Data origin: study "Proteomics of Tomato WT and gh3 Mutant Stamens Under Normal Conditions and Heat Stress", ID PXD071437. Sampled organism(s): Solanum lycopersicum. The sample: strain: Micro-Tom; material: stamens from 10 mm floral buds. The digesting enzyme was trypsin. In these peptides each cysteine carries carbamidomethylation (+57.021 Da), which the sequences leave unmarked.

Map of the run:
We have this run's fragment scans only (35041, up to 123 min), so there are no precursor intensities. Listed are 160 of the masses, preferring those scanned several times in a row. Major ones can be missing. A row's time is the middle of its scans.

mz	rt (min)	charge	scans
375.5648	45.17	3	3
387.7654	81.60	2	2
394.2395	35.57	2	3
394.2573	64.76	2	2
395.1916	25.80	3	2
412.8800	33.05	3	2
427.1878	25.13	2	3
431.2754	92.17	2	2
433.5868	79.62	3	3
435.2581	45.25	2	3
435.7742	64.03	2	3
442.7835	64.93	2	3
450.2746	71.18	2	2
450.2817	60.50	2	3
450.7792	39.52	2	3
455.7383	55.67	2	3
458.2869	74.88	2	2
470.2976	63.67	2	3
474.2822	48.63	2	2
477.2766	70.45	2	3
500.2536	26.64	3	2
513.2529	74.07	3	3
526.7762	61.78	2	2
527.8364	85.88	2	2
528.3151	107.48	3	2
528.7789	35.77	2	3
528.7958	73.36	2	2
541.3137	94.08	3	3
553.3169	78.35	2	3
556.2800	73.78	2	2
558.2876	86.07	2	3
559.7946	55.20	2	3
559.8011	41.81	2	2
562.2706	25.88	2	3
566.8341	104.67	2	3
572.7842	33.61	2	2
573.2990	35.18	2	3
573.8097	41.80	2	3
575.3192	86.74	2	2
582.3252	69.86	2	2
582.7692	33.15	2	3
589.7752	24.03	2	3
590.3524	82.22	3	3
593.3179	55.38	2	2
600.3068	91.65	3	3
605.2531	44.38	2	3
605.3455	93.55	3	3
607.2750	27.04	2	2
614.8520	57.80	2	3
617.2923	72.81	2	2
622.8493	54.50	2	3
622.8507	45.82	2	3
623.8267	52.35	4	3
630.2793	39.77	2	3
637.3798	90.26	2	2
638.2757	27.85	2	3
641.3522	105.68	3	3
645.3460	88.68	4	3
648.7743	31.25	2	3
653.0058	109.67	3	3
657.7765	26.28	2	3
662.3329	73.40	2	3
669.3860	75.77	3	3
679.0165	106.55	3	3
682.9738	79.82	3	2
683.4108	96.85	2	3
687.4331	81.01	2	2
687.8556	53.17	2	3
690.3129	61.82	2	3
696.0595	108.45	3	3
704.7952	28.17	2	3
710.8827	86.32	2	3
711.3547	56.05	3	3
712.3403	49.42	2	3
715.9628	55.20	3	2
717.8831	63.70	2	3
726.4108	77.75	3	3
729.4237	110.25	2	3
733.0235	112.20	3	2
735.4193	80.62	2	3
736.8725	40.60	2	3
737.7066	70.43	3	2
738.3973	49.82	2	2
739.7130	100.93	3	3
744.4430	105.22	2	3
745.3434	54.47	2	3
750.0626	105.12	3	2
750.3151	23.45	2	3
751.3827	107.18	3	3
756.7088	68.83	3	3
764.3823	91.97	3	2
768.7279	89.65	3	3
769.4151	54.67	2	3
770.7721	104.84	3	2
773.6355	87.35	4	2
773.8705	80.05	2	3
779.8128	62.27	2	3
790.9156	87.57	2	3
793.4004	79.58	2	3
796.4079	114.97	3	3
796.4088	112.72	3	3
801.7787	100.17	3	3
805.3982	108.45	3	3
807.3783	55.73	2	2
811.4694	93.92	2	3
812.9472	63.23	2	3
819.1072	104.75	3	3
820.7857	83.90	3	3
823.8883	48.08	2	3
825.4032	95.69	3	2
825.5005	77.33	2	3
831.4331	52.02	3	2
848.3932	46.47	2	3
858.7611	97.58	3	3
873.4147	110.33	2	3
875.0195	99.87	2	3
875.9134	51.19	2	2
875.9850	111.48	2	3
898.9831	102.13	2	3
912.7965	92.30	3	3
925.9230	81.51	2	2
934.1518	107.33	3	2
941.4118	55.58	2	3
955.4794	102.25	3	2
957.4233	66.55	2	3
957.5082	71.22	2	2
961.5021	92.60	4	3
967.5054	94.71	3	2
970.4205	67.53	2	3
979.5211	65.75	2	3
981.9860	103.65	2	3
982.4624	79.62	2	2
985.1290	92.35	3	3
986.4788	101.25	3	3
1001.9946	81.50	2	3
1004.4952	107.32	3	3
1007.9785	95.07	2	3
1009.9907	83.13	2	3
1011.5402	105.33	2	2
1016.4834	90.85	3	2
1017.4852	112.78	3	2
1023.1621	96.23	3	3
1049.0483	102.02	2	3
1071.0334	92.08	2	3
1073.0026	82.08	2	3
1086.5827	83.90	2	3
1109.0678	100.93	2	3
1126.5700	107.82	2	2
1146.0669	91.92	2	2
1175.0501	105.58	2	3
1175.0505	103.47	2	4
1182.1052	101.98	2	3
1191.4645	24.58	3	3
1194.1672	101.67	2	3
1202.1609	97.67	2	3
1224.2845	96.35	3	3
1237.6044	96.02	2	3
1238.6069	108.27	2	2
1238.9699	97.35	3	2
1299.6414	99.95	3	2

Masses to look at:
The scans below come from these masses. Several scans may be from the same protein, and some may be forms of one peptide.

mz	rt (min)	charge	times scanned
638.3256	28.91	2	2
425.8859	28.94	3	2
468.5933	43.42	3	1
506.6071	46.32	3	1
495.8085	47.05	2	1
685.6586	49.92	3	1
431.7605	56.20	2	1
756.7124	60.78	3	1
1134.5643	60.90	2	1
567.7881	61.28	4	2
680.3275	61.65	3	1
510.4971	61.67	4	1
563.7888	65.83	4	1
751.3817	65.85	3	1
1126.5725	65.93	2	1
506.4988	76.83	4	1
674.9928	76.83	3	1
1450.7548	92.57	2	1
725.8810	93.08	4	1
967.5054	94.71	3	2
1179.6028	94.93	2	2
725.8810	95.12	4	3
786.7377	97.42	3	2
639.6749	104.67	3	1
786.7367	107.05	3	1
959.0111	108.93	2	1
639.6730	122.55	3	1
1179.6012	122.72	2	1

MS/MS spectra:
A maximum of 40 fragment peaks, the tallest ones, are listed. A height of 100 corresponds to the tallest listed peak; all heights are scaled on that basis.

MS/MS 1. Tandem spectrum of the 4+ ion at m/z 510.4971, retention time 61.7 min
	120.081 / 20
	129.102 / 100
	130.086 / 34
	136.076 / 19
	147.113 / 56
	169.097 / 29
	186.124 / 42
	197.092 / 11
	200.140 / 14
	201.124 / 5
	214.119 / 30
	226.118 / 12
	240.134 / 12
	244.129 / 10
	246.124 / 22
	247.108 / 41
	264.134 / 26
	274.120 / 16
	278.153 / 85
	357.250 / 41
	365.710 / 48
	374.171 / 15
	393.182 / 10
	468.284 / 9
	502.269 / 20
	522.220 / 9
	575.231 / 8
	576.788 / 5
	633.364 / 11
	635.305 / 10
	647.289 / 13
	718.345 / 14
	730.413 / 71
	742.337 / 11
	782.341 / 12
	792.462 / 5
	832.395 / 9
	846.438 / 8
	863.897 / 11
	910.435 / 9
Annotation: 147.11 [y1], 278.15 [y2], 393.18 [y3], 197.09 [y3++], 522.22 [y4], 635.31 [y5], 782.34 [y6], 910.44 [y7], 576.79 [y9++], 742.34 [y12++], 863.90 [y14++], 214.12 [b2], 129.10 [y1-H2O], 130.09 [y1-NH3], 718.35 [y6-CH4SO], 846.44 [y7-CH4SO], 186.12 [a2]
Peptide: VNVDKESDLEKM[+15.9949]IEDMK (high)
Protein: Threonine dehydratase 2 biosynthetic, chloroplastic (TD2, P25306)

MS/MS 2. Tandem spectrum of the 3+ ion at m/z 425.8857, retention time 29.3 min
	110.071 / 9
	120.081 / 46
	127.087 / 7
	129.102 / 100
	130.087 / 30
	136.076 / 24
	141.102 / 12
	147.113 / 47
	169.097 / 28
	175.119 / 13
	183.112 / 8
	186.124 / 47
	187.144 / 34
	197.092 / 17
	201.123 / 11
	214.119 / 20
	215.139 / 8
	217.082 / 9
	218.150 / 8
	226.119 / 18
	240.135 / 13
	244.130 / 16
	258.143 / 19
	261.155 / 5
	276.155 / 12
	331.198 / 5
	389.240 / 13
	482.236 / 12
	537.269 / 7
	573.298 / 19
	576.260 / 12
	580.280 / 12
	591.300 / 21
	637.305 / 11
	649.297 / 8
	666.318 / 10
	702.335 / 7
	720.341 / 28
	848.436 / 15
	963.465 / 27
Relative to scan 1, this peptide measures about 763.32 Da lighter. Shared peaks include scan 1's b2 and y1. Moved by the same mass, divided by the ion's charge: that scan's y14++ to 482.24 (y8++ here).
Annotation: 147.11 [y1], 276.16 [y2], 389.24 [y3], 591.30 [y5], 720.34 [y6], 848.44 [y7], 963.47 [y8], 482.24 [y8++], 214.12 [b2], 129.10 [y1-H2O], 130.09 [y1-NH3], 258.14 [y2-H2O], 702.34 [y6-H2O], 580.28 [y10-NH3++], 197.09 [b2-NH3], 186.12 [a2], 217.08 [internal ES], 244.13 [internal DK]
Peptide: VNVDKESDLEK (high)
Protein: Threonine dehydratase 2 biosynthetic, chloroplastic (TD2, P25306)

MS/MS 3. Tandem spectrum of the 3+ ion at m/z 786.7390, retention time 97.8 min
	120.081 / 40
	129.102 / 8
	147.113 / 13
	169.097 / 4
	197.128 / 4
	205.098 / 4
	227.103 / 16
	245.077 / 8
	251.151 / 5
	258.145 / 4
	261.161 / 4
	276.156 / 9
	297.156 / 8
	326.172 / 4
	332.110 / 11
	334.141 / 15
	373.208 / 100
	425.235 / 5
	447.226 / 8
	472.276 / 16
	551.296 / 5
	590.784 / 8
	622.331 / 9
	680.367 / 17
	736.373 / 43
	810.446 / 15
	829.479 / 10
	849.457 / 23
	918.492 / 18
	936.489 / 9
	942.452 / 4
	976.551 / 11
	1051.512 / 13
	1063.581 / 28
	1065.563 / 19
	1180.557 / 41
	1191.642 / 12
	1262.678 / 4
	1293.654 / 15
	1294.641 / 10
Annotation: 147.11 [y1], 276.16 [y2], 373.21 [y3], 472.28 [y4], 918.49 [y8], 1065.56 [y9], 251.15 [b2], 551.30 [b6], 622.33 [b7], 736.37 [b8], 849.46 [b9], 425.24 [b9++], 936.49 [b10], 1051.51 [b11], 1180.56 [b12], 590.78 [b12++], 1293.65 [b13], 129.10 [y1-H2O], 258.15 [y2-H2O], 197.13 [internal VP], 205.10 [internal FG], 227.10 [internal PE], 245.08 [internal DE], 261.16 [internal IF], 326.17 [internal VPE], 332.11 [internal SDE], 334.14 [internal FGE], 447.23 [internal EIFG], 120.08 [F immonium]
Peptide: HLVGGSANISDEIFGEFIVPEK (high)
Protein: Threonine dehydratase 2 biosynthetic, chloroplastic (TD2, P25306)

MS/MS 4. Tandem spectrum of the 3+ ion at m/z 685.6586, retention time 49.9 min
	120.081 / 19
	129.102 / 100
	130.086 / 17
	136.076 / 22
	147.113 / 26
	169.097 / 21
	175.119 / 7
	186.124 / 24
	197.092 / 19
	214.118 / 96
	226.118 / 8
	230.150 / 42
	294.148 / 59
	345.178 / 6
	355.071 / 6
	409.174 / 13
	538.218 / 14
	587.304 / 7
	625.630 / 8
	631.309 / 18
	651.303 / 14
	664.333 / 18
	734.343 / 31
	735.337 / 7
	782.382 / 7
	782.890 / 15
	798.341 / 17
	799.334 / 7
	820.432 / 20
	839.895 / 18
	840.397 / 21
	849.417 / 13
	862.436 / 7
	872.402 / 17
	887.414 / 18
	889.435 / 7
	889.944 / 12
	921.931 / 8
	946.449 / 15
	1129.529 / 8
Compared with scan 1, the neutral mass is about 15.99 Da heavier. Shared peaks include scan 1's b2 and y1. Shifted by that mass: that scan's y2 to 294.15, y3 to 409.17, y4 to 538.22, y5 to 651.30, y6 to 798.34.
Annotation: 147.11 [y1], 294.15 [y2], 409.17 [y3], 538.22 [y4], 651.30 [y5], 798.34 [y6], 214.12 [b2], 887.41 [b8], 1129.53 [b10], 129.10 [y1-H2O], 130.09 [y1-NH3], 230.15 [y2-CH4SO], 345.18 [y3-CH4SO], 587.30 [y5-CH4SO], 734.34 [y6-CH4SO], 862.44 [y7-CH4SO], 197.09 [b2-NH3], 872.40 [b15-H2O++], 186.12 [a2]
Peptide: VNVDKESDLEKM[+15.9949]IEDM[+15.9949]K (high)
Protein: Threonine dehydratase 2 biosynthetic, chloroplastic (TD2, P25306)

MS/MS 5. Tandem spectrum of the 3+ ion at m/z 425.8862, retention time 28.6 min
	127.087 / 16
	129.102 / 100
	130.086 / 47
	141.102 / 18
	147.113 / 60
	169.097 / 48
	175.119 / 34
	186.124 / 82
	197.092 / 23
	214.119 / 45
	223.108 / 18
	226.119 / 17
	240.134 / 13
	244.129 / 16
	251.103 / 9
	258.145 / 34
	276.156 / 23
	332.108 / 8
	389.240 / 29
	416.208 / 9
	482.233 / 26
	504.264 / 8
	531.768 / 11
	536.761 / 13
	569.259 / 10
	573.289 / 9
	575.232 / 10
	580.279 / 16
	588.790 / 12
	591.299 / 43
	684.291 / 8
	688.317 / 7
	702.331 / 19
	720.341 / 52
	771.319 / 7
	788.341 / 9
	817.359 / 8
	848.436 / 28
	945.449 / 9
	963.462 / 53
The same precursor as scan 2. Shared peaks include that scan's y1, y2, y3, y5, y6, y7, y8 and y8++.
Annotation: 147.11 [y1], 276.16 [y2], 389.24 [y3], 504.26 [y4], 591.30 [y5], 720.34 [y6], 848.44 [y7], 963.46 [y8], 482.23 [y8++], 531.77 [y9++], 588.79 [y10++], 214.12 [b2], 129.10 [y1-H2O], 130.09 [y1-NH3], 258.15 [y2-H2O], 573.29 [y5-H2O], 702.33 [y6-H2O], 416.21 [y7-NH3++], 945.45 [y8-H2O], 580.28 [y10-NH3++], 197.09 [b2-NH3], 186.12 [a2], 244.13 [internal DK], 332.11 [internal ESD]
Peptide: VNVDKESDLEK (high)
Protein: Threonine dehydratase 2 biosynthetic, chloroplastic (TD2, P25306)

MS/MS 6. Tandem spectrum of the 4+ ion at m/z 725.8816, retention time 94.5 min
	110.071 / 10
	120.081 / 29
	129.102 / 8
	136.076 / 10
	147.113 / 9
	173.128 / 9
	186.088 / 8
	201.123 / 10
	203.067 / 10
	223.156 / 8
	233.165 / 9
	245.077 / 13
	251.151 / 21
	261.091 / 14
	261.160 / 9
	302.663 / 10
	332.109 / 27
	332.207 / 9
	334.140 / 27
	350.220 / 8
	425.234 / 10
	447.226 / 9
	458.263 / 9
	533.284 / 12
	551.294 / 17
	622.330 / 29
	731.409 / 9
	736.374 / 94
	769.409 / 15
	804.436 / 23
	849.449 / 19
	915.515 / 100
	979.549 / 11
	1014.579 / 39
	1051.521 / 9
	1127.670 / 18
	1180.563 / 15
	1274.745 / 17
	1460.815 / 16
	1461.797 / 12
Compared with scan 3, this peptide measures about 542.30 Da heavier. Shared peaks include scan 3's b6, b7, b8, b9, b9++, b11, b12 and y1. Shifted by that mass: scan 3's y3 to 915.52 (y8 here), y4 to 1014.58 (y9 here), y8 to 1460.82 (y13 here).
Annotation: 147.11 [y1], 915.52 [y8], 458.26 [y8++], 1014.58 [y9], 1127.67 [y10], 1274.75 [y11], 1460.82 [y13], 804.44 [y14++], 251.15 [b2], 350.22 [b3], 551.29 [b6], 622.33 [b7], 736.37 [b8], 849.45 [b9], 425.23 [b9++], 1051.52 [b11], 1180.56 [b12], 129.10 [y1-H2O], 332.21 [b3-H2O], 533.28 [b6-H2O], 302.66 [b7-H2O++], 223.16 [a2], 173.13 [internal IS-CO], 186.09 [internal AN], 201.12 [internal IS], 203.07 [internal SD], 233.17 [internal IF-CO], 245.08 [internal DE], 261.16 [internal IF], 332.11 [internal SDE], 334.14 [internal FGE], 447.23 [internal EIFG], 110.07 [H immonium], 120.08 [F immonium]
Peptide: HLVGGSANISDEIFGEFIVPEKAETLK (high)
Protein: Threonine dehydratase 2 biosynthetic, chloroplastic (TD2, P25306)

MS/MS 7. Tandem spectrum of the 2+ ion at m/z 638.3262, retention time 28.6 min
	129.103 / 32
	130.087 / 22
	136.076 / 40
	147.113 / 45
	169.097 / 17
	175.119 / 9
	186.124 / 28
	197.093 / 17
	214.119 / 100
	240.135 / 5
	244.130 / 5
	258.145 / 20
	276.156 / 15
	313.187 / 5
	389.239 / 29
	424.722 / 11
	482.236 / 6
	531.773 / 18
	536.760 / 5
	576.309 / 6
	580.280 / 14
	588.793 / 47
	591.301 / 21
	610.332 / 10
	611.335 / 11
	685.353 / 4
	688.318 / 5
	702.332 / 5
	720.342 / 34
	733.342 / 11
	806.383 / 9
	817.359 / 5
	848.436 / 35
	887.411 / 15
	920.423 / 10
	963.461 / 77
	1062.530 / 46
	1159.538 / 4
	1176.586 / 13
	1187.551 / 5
The same neutral mass as scan 5, at another charge and at about the same time. Recurring here: scan 5's y3, y5, y6, y7, y8, y8++, y9++ and y10++.
Annotation: 147.11 [y1], 276.16 [y2], 389.24 [y3], 591.30 [y5], 720.34 [y6], 848.44 [y7], 424.72 [y7++], 963.46 [y8], 482.24 [y8++], 1062.53 [y9], 531.77 [y9++], 1176.59 [y10], 588.79 [y10++], 214.12 [b2], 313.19 [b3], 685.35 [b6], 887.41 [b8], 129.10 [y1-H2O], 130.09 [y1-NH3], 258.15 [y2-H2O], 702.33 [y6-H2O], 1159.54 [y10-NH3], 580.28 [y10-NH3++], 197.09 [b2-NH3], 186.12 [a2], 244.13 [internal DK]
Peptide: VNVDKESDLEK (high)
Protein: Threonine dehydratase 2 biosynthetic, chloroplastic (TD2, P25306)

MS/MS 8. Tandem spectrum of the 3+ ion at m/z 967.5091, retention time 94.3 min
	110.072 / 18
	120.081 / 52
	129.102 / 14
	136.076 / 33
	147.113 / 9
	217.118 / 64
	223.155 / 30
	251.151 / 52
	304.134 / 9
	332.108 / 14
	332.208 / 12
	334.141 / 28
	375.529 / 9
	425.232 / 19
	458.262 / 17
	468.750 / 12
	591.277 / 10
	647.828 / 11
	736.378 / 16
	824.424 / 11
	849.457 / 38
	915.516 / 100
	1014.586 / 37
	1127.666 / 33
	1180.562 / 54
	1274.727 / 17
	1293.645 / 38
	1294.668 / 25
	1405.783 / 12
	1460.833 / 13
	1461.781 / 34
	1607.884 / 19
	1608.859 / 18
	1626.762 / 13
The same neutral mass as scan 6, in a different charge state and at about the same time. Recurring here: that scan's b9++, b12, y1, y8, y8++, y9, y10 and y11.
Annotation: 147.11 [y1], 915.52 [y8], 458.26 [y8++], 1014.59 [y9], 1127.67 [y10], 1274.73 [y11], 1607.88 [y14], 251.15 [b2], 736.38 [b8], 849.46 [b9], 425.23 [b9++], 468.75 [b10++], 1180.56 [b12], 1293.65 [b13], 129.10 [y1-H2O], 332.21 [b3-H2O], 223.16 [a2], 332.11 [internal SDE], 334.14 [internal FGE], 110.07 [H immonium], 120.08 [F immonium]
Peptide: HLVGGSANISDEIFGEFIVPEKAETLK (fairly high)
Protein: Threonine dehydratase 2 biosynthetic, chloroplastic (TD2, P25306)

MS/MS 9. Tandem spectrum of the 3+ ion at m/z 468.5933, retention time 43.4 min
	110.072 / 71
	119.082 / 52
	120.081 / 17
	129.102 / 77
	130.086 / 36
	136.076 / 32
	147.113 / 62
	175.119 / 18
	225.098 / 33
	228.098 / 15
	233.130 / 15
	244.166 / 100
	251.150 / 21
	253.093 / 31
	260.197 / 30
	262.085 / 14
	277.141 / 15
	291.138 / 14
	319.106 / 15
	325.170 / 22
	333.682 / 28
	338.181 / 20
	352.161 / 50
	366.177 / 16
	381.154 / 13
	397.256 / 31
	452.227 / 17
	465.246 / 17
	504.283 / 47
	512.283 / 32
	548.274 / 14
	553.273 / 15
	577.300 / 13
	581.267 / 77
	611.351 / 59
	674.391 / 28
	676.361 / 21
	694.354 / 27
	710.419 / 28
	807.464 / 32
Annotation: 147.11 [y1], 260.20 [y2], 397.26 [y3], 512.28 [y4], 611.35 [y5], 710.42 [y6], 338.18 [b3], 452.23 [b4], 581.27 [b5], 291.14 [b5++], 694.35 [b6], 129.10 [y1-H2O], 130.09 [y1-NH3], 553.27 [a5], 352.16 [internal VDH], 366.18 [internal DHL], 381.15 [internal HNE], 465.25 [internal VDHL], 110.07 [H immonium]
Peptide: LSHNELVVDHLK (high)
Protein: Threonine dehydratase 2 biosynthetic, chloroplastic (TD2, P25306)

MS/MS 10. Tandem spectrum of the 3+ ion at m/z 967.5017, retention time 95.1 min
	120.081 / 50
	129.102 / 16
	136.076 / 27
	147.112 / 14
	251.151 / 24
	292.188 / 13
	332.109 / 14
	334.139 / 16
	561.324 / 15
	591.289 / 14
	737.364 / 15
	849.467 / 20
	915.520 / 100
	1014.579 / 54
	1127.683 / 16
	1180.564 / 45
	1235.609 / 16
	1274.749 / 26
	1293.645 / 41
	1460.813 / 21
Same neutral mass as scan 6, at another charge. Recurring here: scan 6's b9, b12, y1, y8, y9, y10, y11 and y13.
Annotation: 147.11 [y1], 561.32 [y5], 915.52 [y8], 1014.58 [y9], 1127.68 [y10], 1274.75 [y11], 1460.81 [y13], 251.15 [b2], 849.47 [b9], 1180.56 [b12], 1293.65 [b13], 129.10 [y1-H2O], 332.11 [internal SDE], 334.14 [internal FGE], 120.08 [F immonium]
Peptide: HLVGGSANISDEIFGEFIVPEKAETLK (fairly high)
Protein: Threonine dehydratase 2 biosynthetic, chloroplastic (TD2, P25306)

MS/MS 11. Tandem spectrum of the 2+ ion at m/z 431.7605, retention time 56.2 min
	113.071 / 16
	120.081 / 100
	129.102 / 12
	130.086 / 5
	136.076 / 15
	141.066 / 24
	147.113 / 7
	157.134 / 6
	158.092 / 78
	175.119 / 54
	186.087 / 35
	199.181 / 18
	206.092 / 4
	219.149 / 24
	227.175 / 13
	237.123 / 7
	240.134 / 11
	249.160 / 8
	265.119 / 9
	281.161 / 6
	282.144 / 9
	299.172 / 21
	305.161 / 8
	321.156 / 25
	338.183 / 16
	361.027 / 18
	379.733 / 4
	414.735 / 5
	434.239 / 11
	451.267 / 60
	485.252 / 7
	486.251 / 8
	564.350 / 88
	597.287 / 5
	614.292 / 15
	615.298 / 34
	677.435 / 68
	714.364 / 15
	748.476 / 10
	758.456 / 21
Annotation: 175.12 [y1], 338.18 [y2], 451.27 [y3], 564.35 [y4], 677.44 [y5], 748.48 [y6], 186.09 [b2], 299.17 [b3], 321.16 [y2-NH3], 434.24 [y3-NH3], 281.16 [b3-H2O], 282.14 [b3-NH3], 158.09 [a2], 199.18 [internal LI-CO], 227.18 [internal LI], 136.08 [Y immonium]
Peptide: NALILYR (high)
Protein: Threonine dehydratase 2 biosynthetic, chloroplastic (TD2, P25306)

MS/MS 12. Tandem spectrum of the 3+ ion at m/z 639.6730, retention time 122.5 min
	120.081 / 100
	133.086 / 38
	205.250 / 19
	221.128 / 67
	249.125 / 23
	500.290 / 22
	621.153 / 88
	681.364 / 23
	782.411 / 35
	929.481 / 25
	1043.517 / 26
Annotation: 681.36 [y5], 782.41 [y6], 929.48 [y7], 1043.52 [y8], 249.13 [b2], 500.29 [b5-H2O], 221.13 [a2], 120.08 [F immonium]
Peptide: TFVGLVGSLNFTELTYR (fairly high)
Protein: Threonine dehydratase 2 biosynthetic, chloroplastic (TD2, P25306)

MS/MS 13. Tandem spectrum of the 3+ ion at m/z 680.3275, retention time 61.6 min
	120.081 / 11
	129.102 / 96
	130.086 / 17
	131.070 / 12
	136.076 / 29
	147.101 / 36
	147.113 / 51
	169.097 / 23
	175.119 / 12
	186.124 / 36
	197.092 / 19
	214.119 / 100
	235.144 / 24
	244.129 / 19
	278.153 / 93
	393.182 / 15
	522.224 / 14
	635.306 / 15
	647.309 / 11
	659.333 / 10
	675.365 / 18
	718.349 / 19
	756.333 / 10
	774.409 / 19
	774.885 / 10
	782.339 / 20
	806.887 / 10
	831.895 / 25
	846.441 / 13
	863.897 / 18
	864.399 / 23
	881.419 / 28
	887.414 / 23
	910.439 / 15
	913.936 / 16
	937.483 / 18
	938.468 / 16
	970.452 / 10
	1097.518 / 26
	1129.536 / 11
The same neutral mass as scan 1, at another charge and at about the same time. Recurring here: that scan's y2, y3, y3++, y4, y5, y6, y7 and y14++.
Annotation: 147.11 [y1], 278.15 [y2], 393.18 [y3], 197.09 [y3++], 522.22 [y4], 635.31 [y5], 782.34 [y6], 910.44 [y7], 863.90 [y14++], 970.45 [y16++], 647.31 [y16+++], 214.12 [b2], 887.41 [b8], 1129.54 [b10], 881.42 [b15++], 129.10 [y1-H2O], 130.09 [y1-NH3], 846.44 [y7-CH4SO], 831.90 [y14-CH4SO++], 186.12 [a2], 244.13 [internal DK], 864.40 [y14++ M+1]
Peptide: VNVDKESDLEKM[+15.9949]IEDMK (high)
Protein: Threonine dehydratase 2 biosynthetic, chloroplastic (TD2, P25306)

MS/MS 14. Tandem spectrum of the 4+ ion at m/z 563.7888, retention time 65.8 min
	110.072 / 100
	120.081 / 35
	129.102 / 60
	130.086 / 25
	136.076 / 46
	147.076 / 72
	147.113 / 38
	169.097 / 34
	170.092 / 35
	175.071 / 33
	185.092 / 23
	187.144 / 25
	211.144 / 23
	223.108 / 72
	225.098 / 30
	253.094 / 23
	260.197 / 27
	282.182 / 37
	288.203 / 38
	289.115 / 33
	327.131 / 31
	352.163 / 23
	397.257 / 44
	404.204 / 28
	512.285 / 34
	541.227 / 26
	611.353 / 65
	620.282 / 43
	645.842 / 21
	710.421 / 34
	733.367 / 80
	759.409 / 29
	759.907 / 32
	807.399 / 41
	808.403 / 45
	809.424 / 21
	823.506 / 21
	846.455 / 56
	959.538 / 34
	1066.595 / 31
Compared with scan 9, the neutral mass is about 848.37 Da heavier. Recurring here: scan 9's y1, y2, y3, y4, y5 and y6.
Annotation: 147.11 [y1], 260.20 [y2], 397.26 [y3], 512.29 [y4], 611.35 [y5], 710.42 [y6], 823.51 [y7], 1066.60 [y9], 645.84 [y11++], 759.41 [y13++], 175.07 [b2], 289.12 [b3], 129.10 [y1-H2O], 130.09 [y1-NH3], 147.08 [a2], 352.16 [internal VDH], 110.07 [H immonium], 759.91 [y13++ M+1]
Peptide: SSNMTTLNLSHNELVVDHLK (high)
Protein: Threonine dehydratase 2 biosynthetic, chloroplastic (TD2, P25306)

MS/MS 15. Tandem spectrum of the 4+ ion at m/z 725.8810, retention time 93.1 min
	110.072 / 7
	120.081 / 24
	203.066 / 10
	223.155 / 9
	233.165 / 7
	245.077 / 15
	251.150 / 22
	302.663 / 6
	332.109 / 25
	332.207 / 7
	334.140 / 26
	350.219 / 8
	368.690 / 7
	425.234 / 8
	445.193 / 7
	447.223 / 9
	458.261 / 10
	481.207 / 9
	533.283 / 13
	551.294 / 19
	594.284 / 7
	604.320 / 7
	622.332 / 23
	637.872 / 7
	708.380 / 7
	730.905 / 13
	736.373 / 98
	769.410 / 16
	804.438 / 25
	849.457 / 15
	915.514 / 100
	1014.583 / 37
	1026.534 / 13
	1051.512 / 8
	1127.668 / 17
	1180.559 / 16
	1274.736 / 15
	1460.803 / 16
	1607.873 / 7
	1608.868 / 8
The same precursor as scan 6. Recurring here: scan 6's b12, y8, y8++, y9, y10, y11, y13 and y14++.
Annotation: 915.51 [y8], 458.26 [y8++], 1014.58 [y9], 1127.67 [y10], 1274.74 [y11], 637.87 [y11++], 1460.80 [y13], 730.91 [y13++], 1607.87 [y14], 804.44 [y14++], 1026.53 [y18++], 251.15 [b2], 350.22 [b3], 551.29 [b6], 622.33 [b7], 736.37 [b8], 368.69 [b8++], 849.46 [b9], 425.23 [b9++], 1051.51 [b11], 1180.56 [b12], 332.21 [b3-H2O], 533.28 [b6-H2O], 604.32 [b7-H2O], 302.66 [b7-H2O++], 223.16 [a2], 708.38 [a8], 203.07 [internal SD], 245.08 [internal DE], 332.11 [internal SDE], 334.14 [internal FGE], 445.19 [internal ISDE], 447.22 [internal EIFG], 481.21 [internal FGEF], 110.07 [H immonium], 120.08 [F immonium], 1608.87 [y14 M+1]
Peptide: HLVGGSANISDEIFGEFIVPEKAETLK (high)
Protein: Threonine dehydratase 2 biosynthetic, chloroplastic (TD2, P25306)

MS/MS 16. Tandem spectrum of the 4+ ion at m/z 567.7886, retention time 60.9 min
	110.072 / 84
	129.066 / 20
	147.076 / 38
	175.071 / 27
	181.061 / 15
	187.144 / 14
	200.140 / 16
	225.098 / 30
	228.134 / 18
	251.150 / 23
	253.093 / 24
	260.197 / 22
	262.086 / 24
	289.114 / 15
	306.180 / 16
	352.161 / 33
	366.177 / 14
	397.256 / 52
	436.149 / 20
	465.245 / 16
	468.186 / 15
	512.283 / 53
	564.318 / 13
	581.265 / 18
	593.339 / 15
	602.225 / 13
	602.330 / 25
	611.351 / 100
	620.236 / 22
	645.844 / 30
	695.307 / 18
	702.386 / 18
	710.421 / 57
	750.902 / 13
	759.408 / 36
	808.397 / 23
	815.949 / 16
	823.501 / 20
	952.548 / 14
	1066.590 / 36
Against scan 14, the neutral mass is about 16.00 Da heavier. Recurring here: that scan's y3, y4, y5, y6, y7, y9, y11++ and y13++.
Annotation: 260.20 [y2], 397.26 [y3], 512.28 [y4], 611.35 [y5], 306.18 [y5++], 710.42 [y6], 823.50 [y7], 952.55 [y8], 1066.59 [y9], 602.33 [y10++], 645.84 [y11++], 702.39 [y12++], 759.41 [y13++], 815.95 [y14++], 175.07 [b2], 289.11 [b3], 436.15 [b4], 593.34 [y5-H2O], 620.24 [b6-H2O], 147.08 [a2], 200.14 [internal LN-CO], 225.10 [internal SH], 228.13 [internal LN], 251.15 [internal HL], 253.09 [internal DH], 262.09 [internal NM[+15.9949]], 352.16 [internal VDH], 366.18 [internal DHL], 465.25 [internal VDHL], 468.19 [internal SHNE], 110.07 [H immonium]
Peptide: SSNM[+15.9949]TTLNLSHNELVVDHLK (high)
Protein: Threonine dehydratase 2 biosynthetic, chloroplastic (TD2, P25306)

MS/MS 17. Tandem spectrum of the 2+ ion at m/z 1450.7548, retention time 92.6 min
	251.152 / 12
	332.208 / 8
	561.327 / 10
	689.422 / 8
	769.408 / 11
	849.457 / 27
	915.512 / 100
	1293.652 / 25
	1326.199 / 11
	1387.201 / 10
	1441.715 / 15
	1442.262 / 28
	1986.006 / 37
Same neutral mass as scan 15, in a different charge state. The peaks in common include that scan's b2, b9 and y8.
Annotation: 561.33 [y5], 689.42 [y6], 915.51 [y8], 251.15 [b2], 849.46 [b9], 1293.65 [b13], 1986.01 [b19], 332.21 [b3-H2O], 1442.26 [p-NH3++]
Peptide: HLVGGSANISDEIFGEFIVPEKAETLK (low)
Protein: Threonine dehydratase 2 biosynthetic, chloroplastic (TD2, P25306), if the peptide is right

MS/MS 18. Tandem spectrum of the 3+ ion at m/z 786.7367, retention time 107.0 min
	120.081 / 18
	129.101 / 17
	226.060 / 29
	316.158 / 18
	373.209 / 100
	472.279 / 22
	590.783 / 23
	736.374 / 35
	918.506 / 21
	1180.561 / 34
Same precursor as scan 3, but 9 min later. Recurring here: that scan's b8, b12, b12++, y3, y4 and y8.
Annotation: 373.21 [y3], 472.28 [y4], 918.51 [y8], 736.37 [b8], 1180.56 [b12], 590.78 [b12++], 129.10 [y1-H2O], 120.08 [F immonium]
Peptide: HLVGGSANISDEIFGEFIVPEK (low)
Protein: Threonine dehydratase 2 biosynthetic, chloroplastic (TD2, P25306), if the peptide is right

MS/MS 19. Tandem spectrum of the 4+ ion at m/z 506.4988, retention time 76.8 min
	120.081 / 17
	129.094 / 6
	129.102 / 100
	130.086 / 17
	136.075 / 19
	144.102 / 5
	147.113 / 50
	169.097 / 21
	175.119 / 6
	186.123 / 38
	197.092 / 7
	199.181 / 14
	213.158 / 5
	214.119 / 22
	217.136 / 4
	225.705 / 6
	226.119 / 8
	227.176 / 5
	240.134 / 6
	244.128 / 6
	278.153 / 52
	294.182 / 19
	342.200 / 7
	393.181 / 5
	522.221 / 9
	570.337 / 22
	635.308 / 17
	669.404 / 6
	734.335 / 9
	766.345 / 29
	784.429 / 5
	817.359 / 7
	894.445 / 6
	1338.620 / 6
Relative to scan 1, this peptide measures about 15.99 Da lighter. Recurring here: that scan's b2, y1, y2, y3, y3++, y4 and y5. Moved by the same mass, divided by the ion's charge: scan 1's y6 to 766.35, y7 to 894.45, y12++ to 734.34.
Annotation: 147.11 [y1], 278.15 [y2], 393.18 [y3], 197.09 [y3++], 522.22 [y4], 635.31 [y5], 766.35 [y6], 894.45 [y7], 1338.62 [y11], 734.34 [y12++], 214.12 [b2], 129.10 [y1-H2O], 130.09 [y1-NH3], 186.12 [a2], 244.13 [internal DK]
Peptide: VNVDKESDLEKMIEDMK (high)
Protein: Threonine dehydratase 2 biosynthetic, chloroplastic (TD2, P25306)

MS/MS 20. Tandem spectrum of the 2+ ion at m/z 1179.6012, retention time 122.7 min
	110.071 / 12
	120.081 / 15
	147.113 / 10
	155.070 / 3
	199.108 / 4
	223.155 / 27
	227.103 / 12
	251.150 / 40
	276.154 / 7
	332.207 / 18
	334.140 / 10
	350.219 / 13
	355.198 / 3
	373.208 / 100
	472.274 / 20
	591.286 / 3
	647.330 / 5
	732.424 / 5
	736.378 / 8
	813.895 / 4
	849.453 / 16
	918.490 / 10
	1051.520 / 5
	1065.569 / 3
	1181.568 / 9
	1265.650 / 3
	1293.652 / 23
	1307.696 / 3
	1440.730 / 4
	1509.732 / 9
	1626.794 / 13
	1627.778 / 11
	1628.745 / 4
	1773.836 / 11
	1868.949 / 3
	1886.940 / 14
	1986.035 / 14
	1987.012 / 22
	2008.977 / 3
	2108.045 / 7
Same neutral mass as scan 3, at another charge, but 25 min later. Shared peaks include scan 3's b11, b13, y1, y2, y3, y4, y8 and y9.
Annotation: 147.11 [y1], 276.15 [y2], 373.21 [y3], 472.27 [y4], 732.42 [y6], 918.49 [y8], 1065.57 [y9], 1307.70 [y11], 1509.73 [y13], 2008.98 [y19], 2108.05 [y20], 251.15 [b2], 350.22 [b3], 736.38 [b8], 849.45 [b9], 1051.52 [b11], 1293.65 [b13], 647.33 [b13++], 1440.73 [b14], 1626.79 [b16], 813.90 [b16++], 1773.84 [b17], 1886.94 [b18], 1986.04 [b19], 355.20 [y3-H2O], 332.21 [b3-H2O], 1868.95 [b18-H2O], 223.16 [a2], 1265.65 [a13], 199.11 [internal PE-CO], 227.10 [internal PE], 334.14 [internal FGE], 110.07 [H immonium], 120.08 [F immonium]
Peptide: HLVGGSANISDEIFGEFIVPEK (high)
Protein: Threonine dehydratase 2 biosynthetic, chloroplastic (TD2, P25306)

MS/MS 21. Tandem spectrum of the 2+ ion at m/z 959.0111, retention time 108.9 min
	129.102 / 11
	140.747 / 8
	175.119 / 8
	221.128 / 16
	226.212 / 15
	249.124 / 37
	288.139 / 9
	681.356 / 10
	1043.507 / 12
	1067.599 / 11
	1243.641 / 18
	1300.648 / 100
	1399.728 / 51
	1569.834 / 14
The same neutral mass as scan 12, in a different charge state, but 14 min earlier. Shared peaks include that scan's b2, y5 and y8.
Annotation: 175.12 [y1], 681.36 [y5], 1043.51 [y8], 1243.64 [y10], 1300.65 [y11], 1399.73 [y12], 1569.83 [y14], 249.12 [b2], 221.13 [a2]
Peptide: TFVGLVGSLNFTELTYR (high)
Protein: Threonine dehydratase 2 biosynthetic, chloroplastic (TD2, P25306)

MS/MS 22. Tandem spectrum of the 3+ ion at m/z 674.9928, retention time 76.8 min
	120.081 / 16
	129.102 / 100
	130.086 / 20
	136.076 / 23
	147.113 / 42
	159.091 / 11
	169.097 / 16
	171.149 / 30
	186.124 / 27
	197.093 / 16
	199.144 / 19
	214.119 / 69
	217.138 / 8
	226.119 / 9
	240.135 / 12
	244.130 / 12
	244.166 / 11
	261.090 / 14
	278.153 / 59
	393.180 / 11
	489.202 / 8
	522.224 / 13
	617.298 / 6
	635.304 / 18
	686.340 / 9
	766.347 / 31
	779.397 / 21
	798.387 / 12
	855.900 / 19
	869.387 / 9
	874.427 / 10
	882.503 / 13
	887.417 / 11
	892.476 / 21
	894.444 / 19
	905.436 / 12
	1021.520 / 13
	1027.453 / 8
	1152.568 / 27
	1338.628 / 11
The same neutral mass as scan 19, in a different charge state and at about the same time. The peaks in common include that scan's y2, y3, y3++, y4, y5, y6, y7 and y11.
Annotation: 147.11 [y1], 278.15 [y2], 393.18 [y3], 197.09 [y3++], 522.22 [y4], 635.30 [y5], 766.35 [y6], 894.44 [y7], 1338.63 [y11], 798.39 [y13++], 855.90 [y14++], 905.44 [y15++], 214.12 [b2], 887.42 [b8], 129.10 [y1-H2O], 130.09 [y1-NH3], 617.30 [y5-H2O], 186.12 [a2], 244.13 [internal DK], 489.20 [internal MIED]
Peptide: VNVDKESDLEKMIEDMK (high)
Protein: Threonine dehydratase 2 biosynthetic, chloroplastic (TD2, P25306)
Probable co-eluting peptide: VVMELFADTTPK, 2+, precursor 675.85. Ions: 199.14 [b2], 244.17 [y2], 779.40 [y7], 892.48 [y8], 1021.52 [y9], 1152.57 [y10]

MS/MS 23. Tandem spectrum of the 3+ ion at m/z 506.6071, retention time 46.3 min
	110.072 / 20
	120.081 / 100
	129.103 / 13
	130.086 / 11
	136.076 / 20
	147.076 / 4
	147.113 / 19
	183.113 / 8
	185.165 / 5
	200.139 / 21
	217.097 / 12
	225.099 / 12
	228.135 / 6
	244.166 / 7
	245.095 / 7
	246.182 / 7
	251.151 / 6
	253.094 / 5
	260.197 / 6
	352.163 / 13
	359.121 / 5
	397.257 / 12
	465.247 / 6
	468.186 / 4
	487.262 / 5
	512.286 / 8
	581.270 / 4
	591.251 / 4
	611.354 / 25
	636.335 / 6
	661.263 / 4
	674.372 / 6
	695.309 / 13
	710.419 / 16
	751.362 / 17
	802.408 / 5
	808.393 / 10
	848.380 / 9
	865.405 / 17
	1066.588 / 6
Against scan 9, this peptide measures about 114.04 Da heavier. The peaks in common include that scan's y1, y2, y3, y4, y5 and y6. Shifted by that mass: that scan's b5 to 695.31 (b6 here), b6 to 808.39 (b7 here).
Annotation: 147.11 [y1], 260.20 [y2], 397.26 [y3], 512.29 [y4], 611.35 [y5], 710.42 [y6], 1066.59 [y9], 228.14 [b2], 695.31 [b6], 808.39 [b7], 129.10 [y1-H2O], 130.09 [y1-NH3], 200.14 [a2], 352.16 [internal VDH], 465.25 [internal VDHL], 468.19 [internal SHNE], 110.07 [H immonium]
Peptide: NLSHNELVVDHLK (high)
Protein: Threonine dehydratase 2 biosynthetic, chloroplastic (TD2, P25306)

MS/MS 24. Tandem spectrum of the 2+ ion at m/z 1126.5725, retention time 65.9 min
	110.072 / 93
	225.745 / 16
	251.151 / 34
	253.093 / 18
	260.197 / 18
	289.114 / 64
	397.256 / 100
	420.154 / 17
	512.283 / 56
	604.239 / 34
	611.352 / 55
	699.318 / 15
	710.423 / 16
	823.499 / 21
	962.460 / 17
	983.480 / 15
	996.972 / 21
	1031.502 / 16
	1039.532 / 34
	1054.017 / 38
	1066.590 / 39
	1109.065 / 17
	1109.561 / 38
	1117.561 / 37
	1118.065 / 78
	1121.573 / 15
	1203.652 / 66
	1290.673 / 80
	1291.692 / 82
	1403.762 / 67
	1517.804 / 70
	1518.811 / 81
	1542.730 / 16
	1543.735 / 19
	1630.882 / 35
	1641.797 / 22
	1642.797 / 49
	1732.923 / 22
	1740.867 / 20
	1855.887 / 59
Same neutral mass as scan 14, at another charge and at about the same time. Shared peaks include scan 14's b3, y2, y3, y4, y5, y6, y7 and y9.
Annotation: 260.20 [y2], 397.26 [y3], 512.28 [y4], 611.35 [y5], 710.42 [y6], 823.50 [y7], 1066.59 [y9], 1203.65 [y10], 1290.67 [y11], 1403.76 [y12], 1517.80 [y13], 1630.88 [y14], 1039.53 [y18++], 289.11 [b3], 420.15 [b4], 962.46 [b9], 1542.73 [b14], 1641.80 [b15], 1740.87 [b16], 1855.89 [b17], 996.97 [b18++], 604.24 [b6-H2O], 1117.56 [p-H2O++], 1118.07 [p-NH3++], 251.15 [internal HL], 253.09 [internal DH], 110.07 [H immonium], 1518.81 [y13 M+1], 1543.74 [b14 M+1]
Peptide: SSNMTTLNLSHNELVVDHLK (high)
Protein: Threonine dehydratase 2 biosynthetic, chloroplastic (TD2, P25306)

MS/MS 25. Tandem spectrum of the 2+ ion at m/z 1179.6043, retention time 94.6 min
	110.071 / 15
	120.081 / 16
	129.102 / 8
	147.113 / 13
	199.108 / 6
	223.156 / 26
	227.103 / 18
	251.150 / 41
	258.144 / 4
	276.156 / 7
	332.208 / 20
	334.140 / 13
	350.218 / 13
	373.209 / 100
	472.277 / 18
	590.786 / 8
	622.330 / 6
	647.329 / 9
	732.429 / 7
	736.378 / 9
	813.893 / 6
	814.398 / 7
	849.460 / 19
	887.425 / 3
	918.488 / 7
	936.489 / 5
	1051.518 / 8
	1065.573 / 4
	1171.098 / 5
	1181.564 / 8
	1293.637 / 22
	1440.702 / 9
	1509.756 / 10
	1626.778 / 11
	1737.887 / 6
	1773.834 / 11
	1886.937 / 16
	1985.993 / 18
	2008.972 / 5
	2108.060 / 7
The same neutral mass as scan 3, in a different charge state, but 3 min earlier. Recurring here: that scan's b12++, b13, y1, y2, y3, y4, y8 and y9.
Annotation: 147.11 [y1], 276.16 [y2], 373.21 [y3], 472.28 [y4], 732.43 [y6], 918.49 [y8], 1065.57 [y9], 1509.76 [y13], 2008.97 [y19], 2108.06 [y20], 251.15 [b2], 350.22 [b3], 622.33 [b7], 736.38 [b8], 849.46 [b9], 936.49 [b10], 1051.52 [b11], 590.79 [b12++], 1293.64 [b13], 647.33 [b13++], 1440.70 [b14], 1626.78 [b16], 813.89 [b16++], 1773.83 [b17], 887.43 [b17++], 1886.94 [b18], 1985.99 [b19], 129.10 [y1-H2O], 258.14 [y2-H2O], 332.21 [b3-H2O], 223.16 [a2], 1171.10 [p-NH3++], 199.11 [internal PE-CO], 227.10 [internal PE], 334.14 [internal FGE], 110.07 [H immonium], 120.08 [F immonium], 814.40 [b16++ M+1]
Peptide: HLVGGSANISDEIFGEFIVPEK (high)
Protein: Threonine dehydratase 2 biosynthetic, chloroplastic (TD2, P25306)

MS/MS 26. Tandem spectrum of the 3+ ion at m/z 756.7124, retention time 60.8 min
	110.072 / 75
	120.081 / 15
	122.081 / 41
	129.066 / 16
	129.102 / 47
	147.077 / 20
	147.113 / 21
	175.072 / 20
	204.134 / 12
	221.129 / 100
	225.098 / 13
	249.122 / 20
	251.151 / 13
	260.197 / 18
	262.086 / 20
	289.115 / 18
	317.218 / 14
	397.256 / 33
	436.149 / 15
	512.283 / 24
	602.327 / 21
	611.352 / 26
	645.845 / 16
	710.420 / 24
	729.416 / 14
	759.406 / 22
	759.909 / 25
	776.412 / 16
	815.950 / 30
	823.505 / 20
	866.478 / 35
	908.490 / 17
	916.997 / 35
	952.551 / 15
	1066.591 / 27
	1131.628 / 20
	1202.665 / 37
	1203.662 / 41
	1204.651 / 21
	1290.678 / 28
The same neutral mass as scan 16, at another charge and at about the same time. Shared peaks include scan 16's y6, y7, y8, y9, y10++, y11++, y13++ and y14++.
Annotation: 147.11 [y1], 260.20 [y2], 397.26 [y3], 512.28 [y4], 611.35 [y5], 710.42 [y6], 823.51 [y7], 952.55 [y8], 1066.59 [y9], 602.33 [y10++], 1290.68 [y11], 645.85 [y11++], 759.41 [y13++], 815.95 [y14++], 866.48 [y15++], 917.00 [y16++], 175.07 [b2], 289.12 [b3], 436.15 [b4], 129.10 [y1-H2O], 908.49 [y16-NH3++], 147.08 [a2], 225.10 [internal SH], 251.15 [internal HL], 262.09 [internal NM[+15.9949]], 110.07 [H immonium], 759.91 [y13++ M+1]
Peptide: SSNM[+15.9949]TTLNLSHNELVVDHLK (high)
Protein: Threonine dehydratase 2 biosynthetic, chloroplastic (TD2, P25306)

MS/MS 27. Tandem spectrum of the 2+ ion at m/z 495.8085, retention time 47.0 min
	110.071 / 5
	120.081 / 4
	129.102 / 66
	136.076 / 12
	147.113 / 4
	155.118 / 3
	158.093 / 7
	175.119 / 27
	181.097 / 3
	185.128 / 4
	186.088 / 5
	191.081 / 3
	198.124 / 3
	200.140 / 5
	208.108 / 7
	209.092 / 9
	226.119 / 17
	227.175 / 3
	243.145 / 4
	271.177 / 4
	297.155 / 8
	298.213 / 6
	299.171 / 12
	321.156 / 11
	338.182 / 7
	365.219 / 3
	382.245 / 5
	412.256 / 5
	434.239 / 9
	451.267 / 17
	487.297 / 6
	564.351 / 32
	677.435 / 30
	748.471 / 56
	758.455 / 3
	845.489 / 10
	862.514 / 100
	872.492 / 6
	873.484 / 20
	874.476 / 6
Relative to scan 11, the neutral mass is about 128.10 Da heavier. The peaks in common include that scan's y1, y2, y3, y4, y5 and y6.
Annotation: 175.12 [y1], 338.18 [y2], 451.27 [y3], 564.35 [y4], 677.44 [y5], 748.47 [y6], 862.51 [y7], 243.15 [b2], 158.09 [y1-NH3], 321.16 [y2-NH3], 434.24 [y3-NH3], 845.49 [y7-NH3], 226.12 [b2-NH3], 297.16 [b3-NH3], 487.30 [p-NH3++], 185.13 [internal AL], 186.09 [internal NA], 227.18 [internal LI], 298.21 [internal ALI], 299.17 [internal NAL], 412.26 [internal NALI], 136.08 [Y immonium]
Peptide: KNALILYR (high)
Protein: Threonine dehydratase 2 biosynthetic, chloroplastic (TD2, P25306)

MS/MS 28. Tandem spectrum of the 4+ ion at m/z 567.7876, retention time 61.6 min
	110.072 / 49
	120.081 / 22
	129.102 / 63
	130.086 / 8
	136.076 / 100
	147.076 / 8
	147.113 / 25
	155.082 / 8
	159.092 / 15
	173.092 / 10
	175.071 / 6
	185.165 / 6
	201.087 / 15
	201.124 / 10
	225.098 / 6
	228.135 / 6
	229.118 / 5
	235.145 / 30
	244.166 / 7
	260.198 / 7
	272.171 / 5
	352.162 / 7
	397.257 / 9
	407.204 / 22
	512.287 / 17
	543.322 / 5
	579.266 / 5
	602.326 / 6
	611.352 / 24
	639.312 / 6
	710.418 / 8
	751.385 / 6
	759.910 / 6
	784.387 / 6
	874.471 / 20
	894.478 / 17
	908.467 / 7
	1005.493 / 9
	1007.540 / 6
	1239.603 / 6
The same precursor as scan 16. The peaks in common include scan 16's b2, y2, y3, y4, y5, y6 and y10++.
Annotation: 147.11 [y1], 260.20 [y2], 397.26 [y3], 512.29 [y4], 611.35 [y5], 710.42 [y6], 602.33 [y10++], 175.07 [b2], 129.10 [y1-H2O], 130.09 [y1-NH3], 147.08 [a2], 352.16 [internal VDH], 110.07 [H immonium]
Peptide: SSNM[+15.9949]TTLNLSHNELVVDHLK (fairly high)
Protein: Threonine dehydratase 2 biosynthetic, chloroplastic (TD2, P25306)

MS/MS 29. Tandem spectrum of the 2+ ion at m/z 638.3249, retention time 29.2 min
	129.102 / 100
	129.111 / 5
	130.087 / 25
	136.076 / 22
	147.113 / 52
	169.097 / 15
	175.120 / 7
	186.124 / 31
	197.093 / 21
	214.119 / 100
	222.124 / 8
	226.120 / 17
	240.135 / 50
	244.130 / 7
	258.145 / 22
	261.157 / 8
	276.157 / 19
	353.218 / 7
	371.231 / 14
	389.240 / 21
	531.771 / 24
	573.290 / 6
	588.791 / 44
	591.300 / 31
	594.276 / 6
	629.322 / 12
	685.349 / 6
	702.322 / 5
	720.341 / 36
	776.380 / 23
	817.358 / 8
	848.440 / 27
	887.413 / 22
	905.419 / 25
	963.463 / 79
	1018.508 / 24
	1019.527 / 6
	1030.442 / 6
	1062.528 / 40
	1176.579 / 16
The same neutral mass as scan 2, at another charge and at about the same time. Shared peaks include scan 2's b2, y1, y2, y3, y5, y6, y7 and y8.
Annotation: 147.11 [y1], 276.16 [y2], 389.24 [y3], 591.30 [y5], 720.34 [y6], 848.44 [y7], 963.46 [y8], 1062.53 [y9], 531.77 [y9++], 1176.58 [y10], 588.79 [y10++], 214.12 [b2], 685.35 [b6], 887.41 [b8], 129.10 [y1-H2O], 130.09 [y1-NH3], 258.15 [y2-H2O], 371.23 [y3-H2O], 573.29 [y5-H2O], 197.09 [b2-NH3], 186.12 [a2], 629.32 [p-H2O++], 244.13 [internal DK]
Peptide: VNVDKESDLEK (high)
Protein: Threonine dehydratase 2 biosynthetic, chloroplastic (TD2, P25306)

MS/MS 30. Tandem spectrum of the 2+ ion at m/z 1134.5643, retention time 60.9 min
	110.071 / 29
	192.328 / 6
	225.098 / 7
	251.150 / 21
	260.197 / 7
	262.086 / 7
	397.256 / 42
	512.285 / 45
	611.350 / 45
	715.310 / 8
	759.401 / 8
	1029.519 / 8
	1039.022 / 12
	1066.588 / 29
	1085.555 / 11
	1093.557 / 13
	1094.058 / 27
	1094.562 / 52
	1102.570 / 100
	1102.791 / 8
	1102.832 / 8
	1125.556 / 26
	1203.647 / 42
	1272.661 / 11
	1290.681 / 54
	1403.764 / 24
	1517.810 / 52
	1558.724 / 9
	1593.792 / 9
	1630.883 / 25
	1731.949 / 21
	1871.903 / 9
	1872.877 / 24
Same neutral mass as scan 26, in a different charge state and at about the same time. The peaks in common include that scan's y2, y3, y4, y5, y9, y11 and y13++.
Annotation: 260.20 [y2], 397.26 [y3], 512.29 [y4], 611.35 [y5], 1066.59 [y9], 1203.65 [y10], 1290.68 [y11], 1403.76 [y12], 1517.81 [y13], 759.40 [y13++], 1630.88 [y14], 1731.95 [y15], 1558.72 [b14], 1272.66 [y11-H2O], 1039.02 [y18-NH3++], 1593.79 [b15-CH4SO], 1102.57 [p-CH4SO++], 1125.56 [p-H2O++], 225.10 [internal SH], 251.15 [internal HL], 262.09 [internal NM[+15.9949]], 110.07 [H immonium]
Peptide: SSNM[+15.9949]TTLNLSHNELVVDHLK (high)
Protein: Threonine dehydratase 2 biosynthetic, chloroplastic (TD2, P25306)

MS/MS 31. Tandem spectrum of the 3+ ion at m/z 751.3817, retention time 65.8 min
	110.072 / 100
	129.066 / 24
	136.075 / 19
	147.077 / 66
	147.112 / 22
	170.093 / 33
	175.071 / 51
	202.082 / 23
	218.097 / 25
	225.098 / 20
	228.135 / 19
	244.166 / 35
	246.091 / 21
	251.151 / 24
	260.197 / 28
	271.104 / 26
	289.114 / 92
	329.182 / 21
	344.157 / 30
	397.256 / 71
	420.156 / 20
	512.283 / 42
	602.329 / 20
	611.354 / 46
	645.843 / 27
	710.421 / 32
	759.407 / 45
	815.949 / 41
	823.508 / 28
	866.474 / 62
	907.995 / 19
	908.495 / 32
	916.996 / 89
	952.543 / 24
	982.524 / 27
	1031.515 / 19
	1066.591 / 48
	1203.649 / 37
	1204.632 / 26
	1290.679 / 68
The same neutral mass as scan 14, in a different charge state and at about the same time. Shared peaks include that scan's y3, y4, y5, y6, y7, y9, y11++ and y13++.
Annotation: 147.11 [y1], 260.20 [y2], 397.26 [y3], 512.28 [y4], 611.35 [y5], 710.42 [y6], 823.51 [y7], 952.54 [y8], 1066.59 [y9], 1203.65 [y10], 602.33 [y10++], 1290.68 [y11], 645.84 [y11++], 759.41 [y13++], 815.95 [y14++], 866.47 [y15++], 917.00 [y16++], 982.52 [y17++], 175.07 [b2], 289.11 [b3], 420.16 [b4], 908.00 [y16-H2O++], 271.10 [b3-H2O], 147.08 [a2], 202.08 [internal SN], 218.10 [internal NM-CO], 225.10 [internal SH], 228.14 [internal LN], 246.09 [internal NM], 251.15 [internal HL], 329.18 [internal TLN], 110.07 [H immonium], 908.50 [y16-H2O++ M+1]
Peptide: SSNMTTLNLSHNELVVDHLK (high)
Protein: Threonine dehydratase 2 biosynthetic, chloroplastic (TD2, P25306)

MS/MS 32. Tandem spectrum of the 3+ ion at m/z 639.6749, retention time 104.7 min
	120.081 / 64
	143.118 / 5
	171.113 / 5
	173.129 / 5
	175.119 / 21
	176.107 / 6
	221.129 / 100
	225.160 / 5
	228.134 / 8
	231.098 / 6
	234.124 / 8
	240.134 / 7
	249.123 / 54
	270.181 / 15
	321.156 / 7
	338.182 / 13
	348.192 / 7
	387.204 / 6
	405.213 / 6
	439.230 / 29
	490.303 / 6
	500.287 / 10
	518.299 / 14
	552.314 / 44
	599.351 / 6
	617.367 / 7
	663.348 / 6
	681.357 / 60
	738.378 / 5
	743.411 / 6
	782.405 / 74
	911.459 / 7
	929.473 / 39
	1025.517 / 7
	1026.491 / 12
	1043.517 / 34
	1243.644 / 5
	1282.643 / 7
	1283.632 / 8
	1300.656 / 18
The same neutral mass as scan 21, in a different charge state, but 4 min earlier. Shared peaks include that scan's b2, y1, y5, y8 and y11.
Annotation: 175.12 [y1], 338.18 [y2], 439.23 [y3], 552.31 [y4], 681.36 [y5], 782.41 [y6], 929.47 [y7], 1043.52 [y8], 1300.66 [y11], 249.12 [b2], 348.19 [b3], 405.21 [b4], 518.30 [b5], 617.37 [b6], 321.16 [y2-NH3], 663.35 [y5-H2O], 911.46 [y7-H2O], 1026.49 [y8-NH3], 1282.64 [y11-H2O], 1283.63 [y11-NH3], 387.20 [b4-H2O], 500.29 [b5-H2O], 599.35 [b6-H2O], 743.41 [b8-H2O], 221.13 [a2], 490.30 [a5], 143.12 [internal GL-CO], 171.11 [internal GL], 228.13 [internal LN], 231.10 [internal TE], 270.18 [internal VGL], 120.08 [F immonium]
Peptide: TFVGLVGSLNFTELTYR (high)
Protein: Threonine dehydratase 2 biosynthetic, chloroplastic (TD2, P25306)

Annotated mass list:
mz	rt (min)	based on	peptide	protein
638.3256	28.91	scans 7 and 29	VNVDKESDLEK	TD2
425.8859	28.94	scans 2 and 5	VNVDKESDLEK	TD2
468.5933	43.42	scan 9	LSHNELVVDHLK	TD2
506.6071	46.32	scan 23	NLSHNELVVDHLK	TD2
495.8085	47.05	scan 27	KNALILYR	TD2
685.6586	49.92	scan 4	VNVDKESDLEKM[+15.9949]IEDM[+15.9949]K	TD2
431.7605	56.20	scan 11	NALILYR	TD2
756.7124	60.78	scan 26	SSNM[+15.9949]TTLNLSHNELVVDHLK	TD2
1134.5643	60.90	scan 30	SSNM[+15.9949]TTLNLSHNELVVDHLK	TD2
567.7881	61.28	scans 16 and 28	SSNM[+15.9949]TTLNLSHNELVVDHLK	TD2
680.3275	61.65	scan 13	VNVDKESDLEKM[+15.9949]IEDMK	TD2
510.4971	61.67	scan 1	VNVDKESDLEKM[+15.9949]IEDMK	TD2
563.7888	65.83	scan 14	SSNMTTLNLSHNELVVDHLK	TD2
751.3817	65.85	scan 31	SSNMTTLNLSHNELVVDHLK	TD2
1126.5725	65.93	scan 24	SSNMTTLNLSHNELVVDHLK	TD2
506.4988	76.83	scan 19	VNVDKESDLEKMIEDMK	TD2
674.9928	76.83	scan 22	VNVDKESDLEKMIEDMK	TD2
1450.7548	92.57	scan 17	HLVGGSANISDEIFGEFIVPEKAETLK (uncertain)	TD2, if the peptide is right
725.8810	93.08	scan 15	HLVGGSANISDEIFGEFIVPEKAETLK	TD2
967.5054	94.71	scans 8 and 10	HLVGGSANISDEIFGEFIVPEKAETLK	TD2
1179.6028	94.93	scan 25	HLVGGSANISDEIFGEFIVPEK	TD2
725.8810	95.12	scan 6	HLVGGSANISDEIFGEFIVPEKAETLK	TD2
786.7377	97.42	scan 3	HLVGGSANISDEIFGEFIVPEK	TD2
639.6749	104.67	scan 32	TFVGLVGSLNFTELTYR	TD2
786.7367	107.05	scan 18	HLVGGSANISDEIFGEFIVPEK (uncertain)	TD2, if the peptide is right
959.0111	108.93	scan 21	TFVGLVGSLNFTELTYR	TD2
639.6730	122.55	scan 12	TFVGLVGSLNFTELTYR	TD2
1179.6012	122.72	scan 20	HLVGGSANISDEIFGEFIVPEK	TD2

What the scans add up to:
- Scans 1, 2, 3, 4, 5, 6, 7, 8, 9, 10, 11, 12, 13, 14, 15, 16, 19, 20, 21, 22, 23, 24, 25, 26, 27, 28, 29, 30, 31 and 32: 10 peptides of Threonine dehydratase 2 biosynthetic, chloroplastic (TD2, P25306). These scans cover residues 435-451 and 457-528 of its 595 residues. Scans 17 and 18 may belong here too.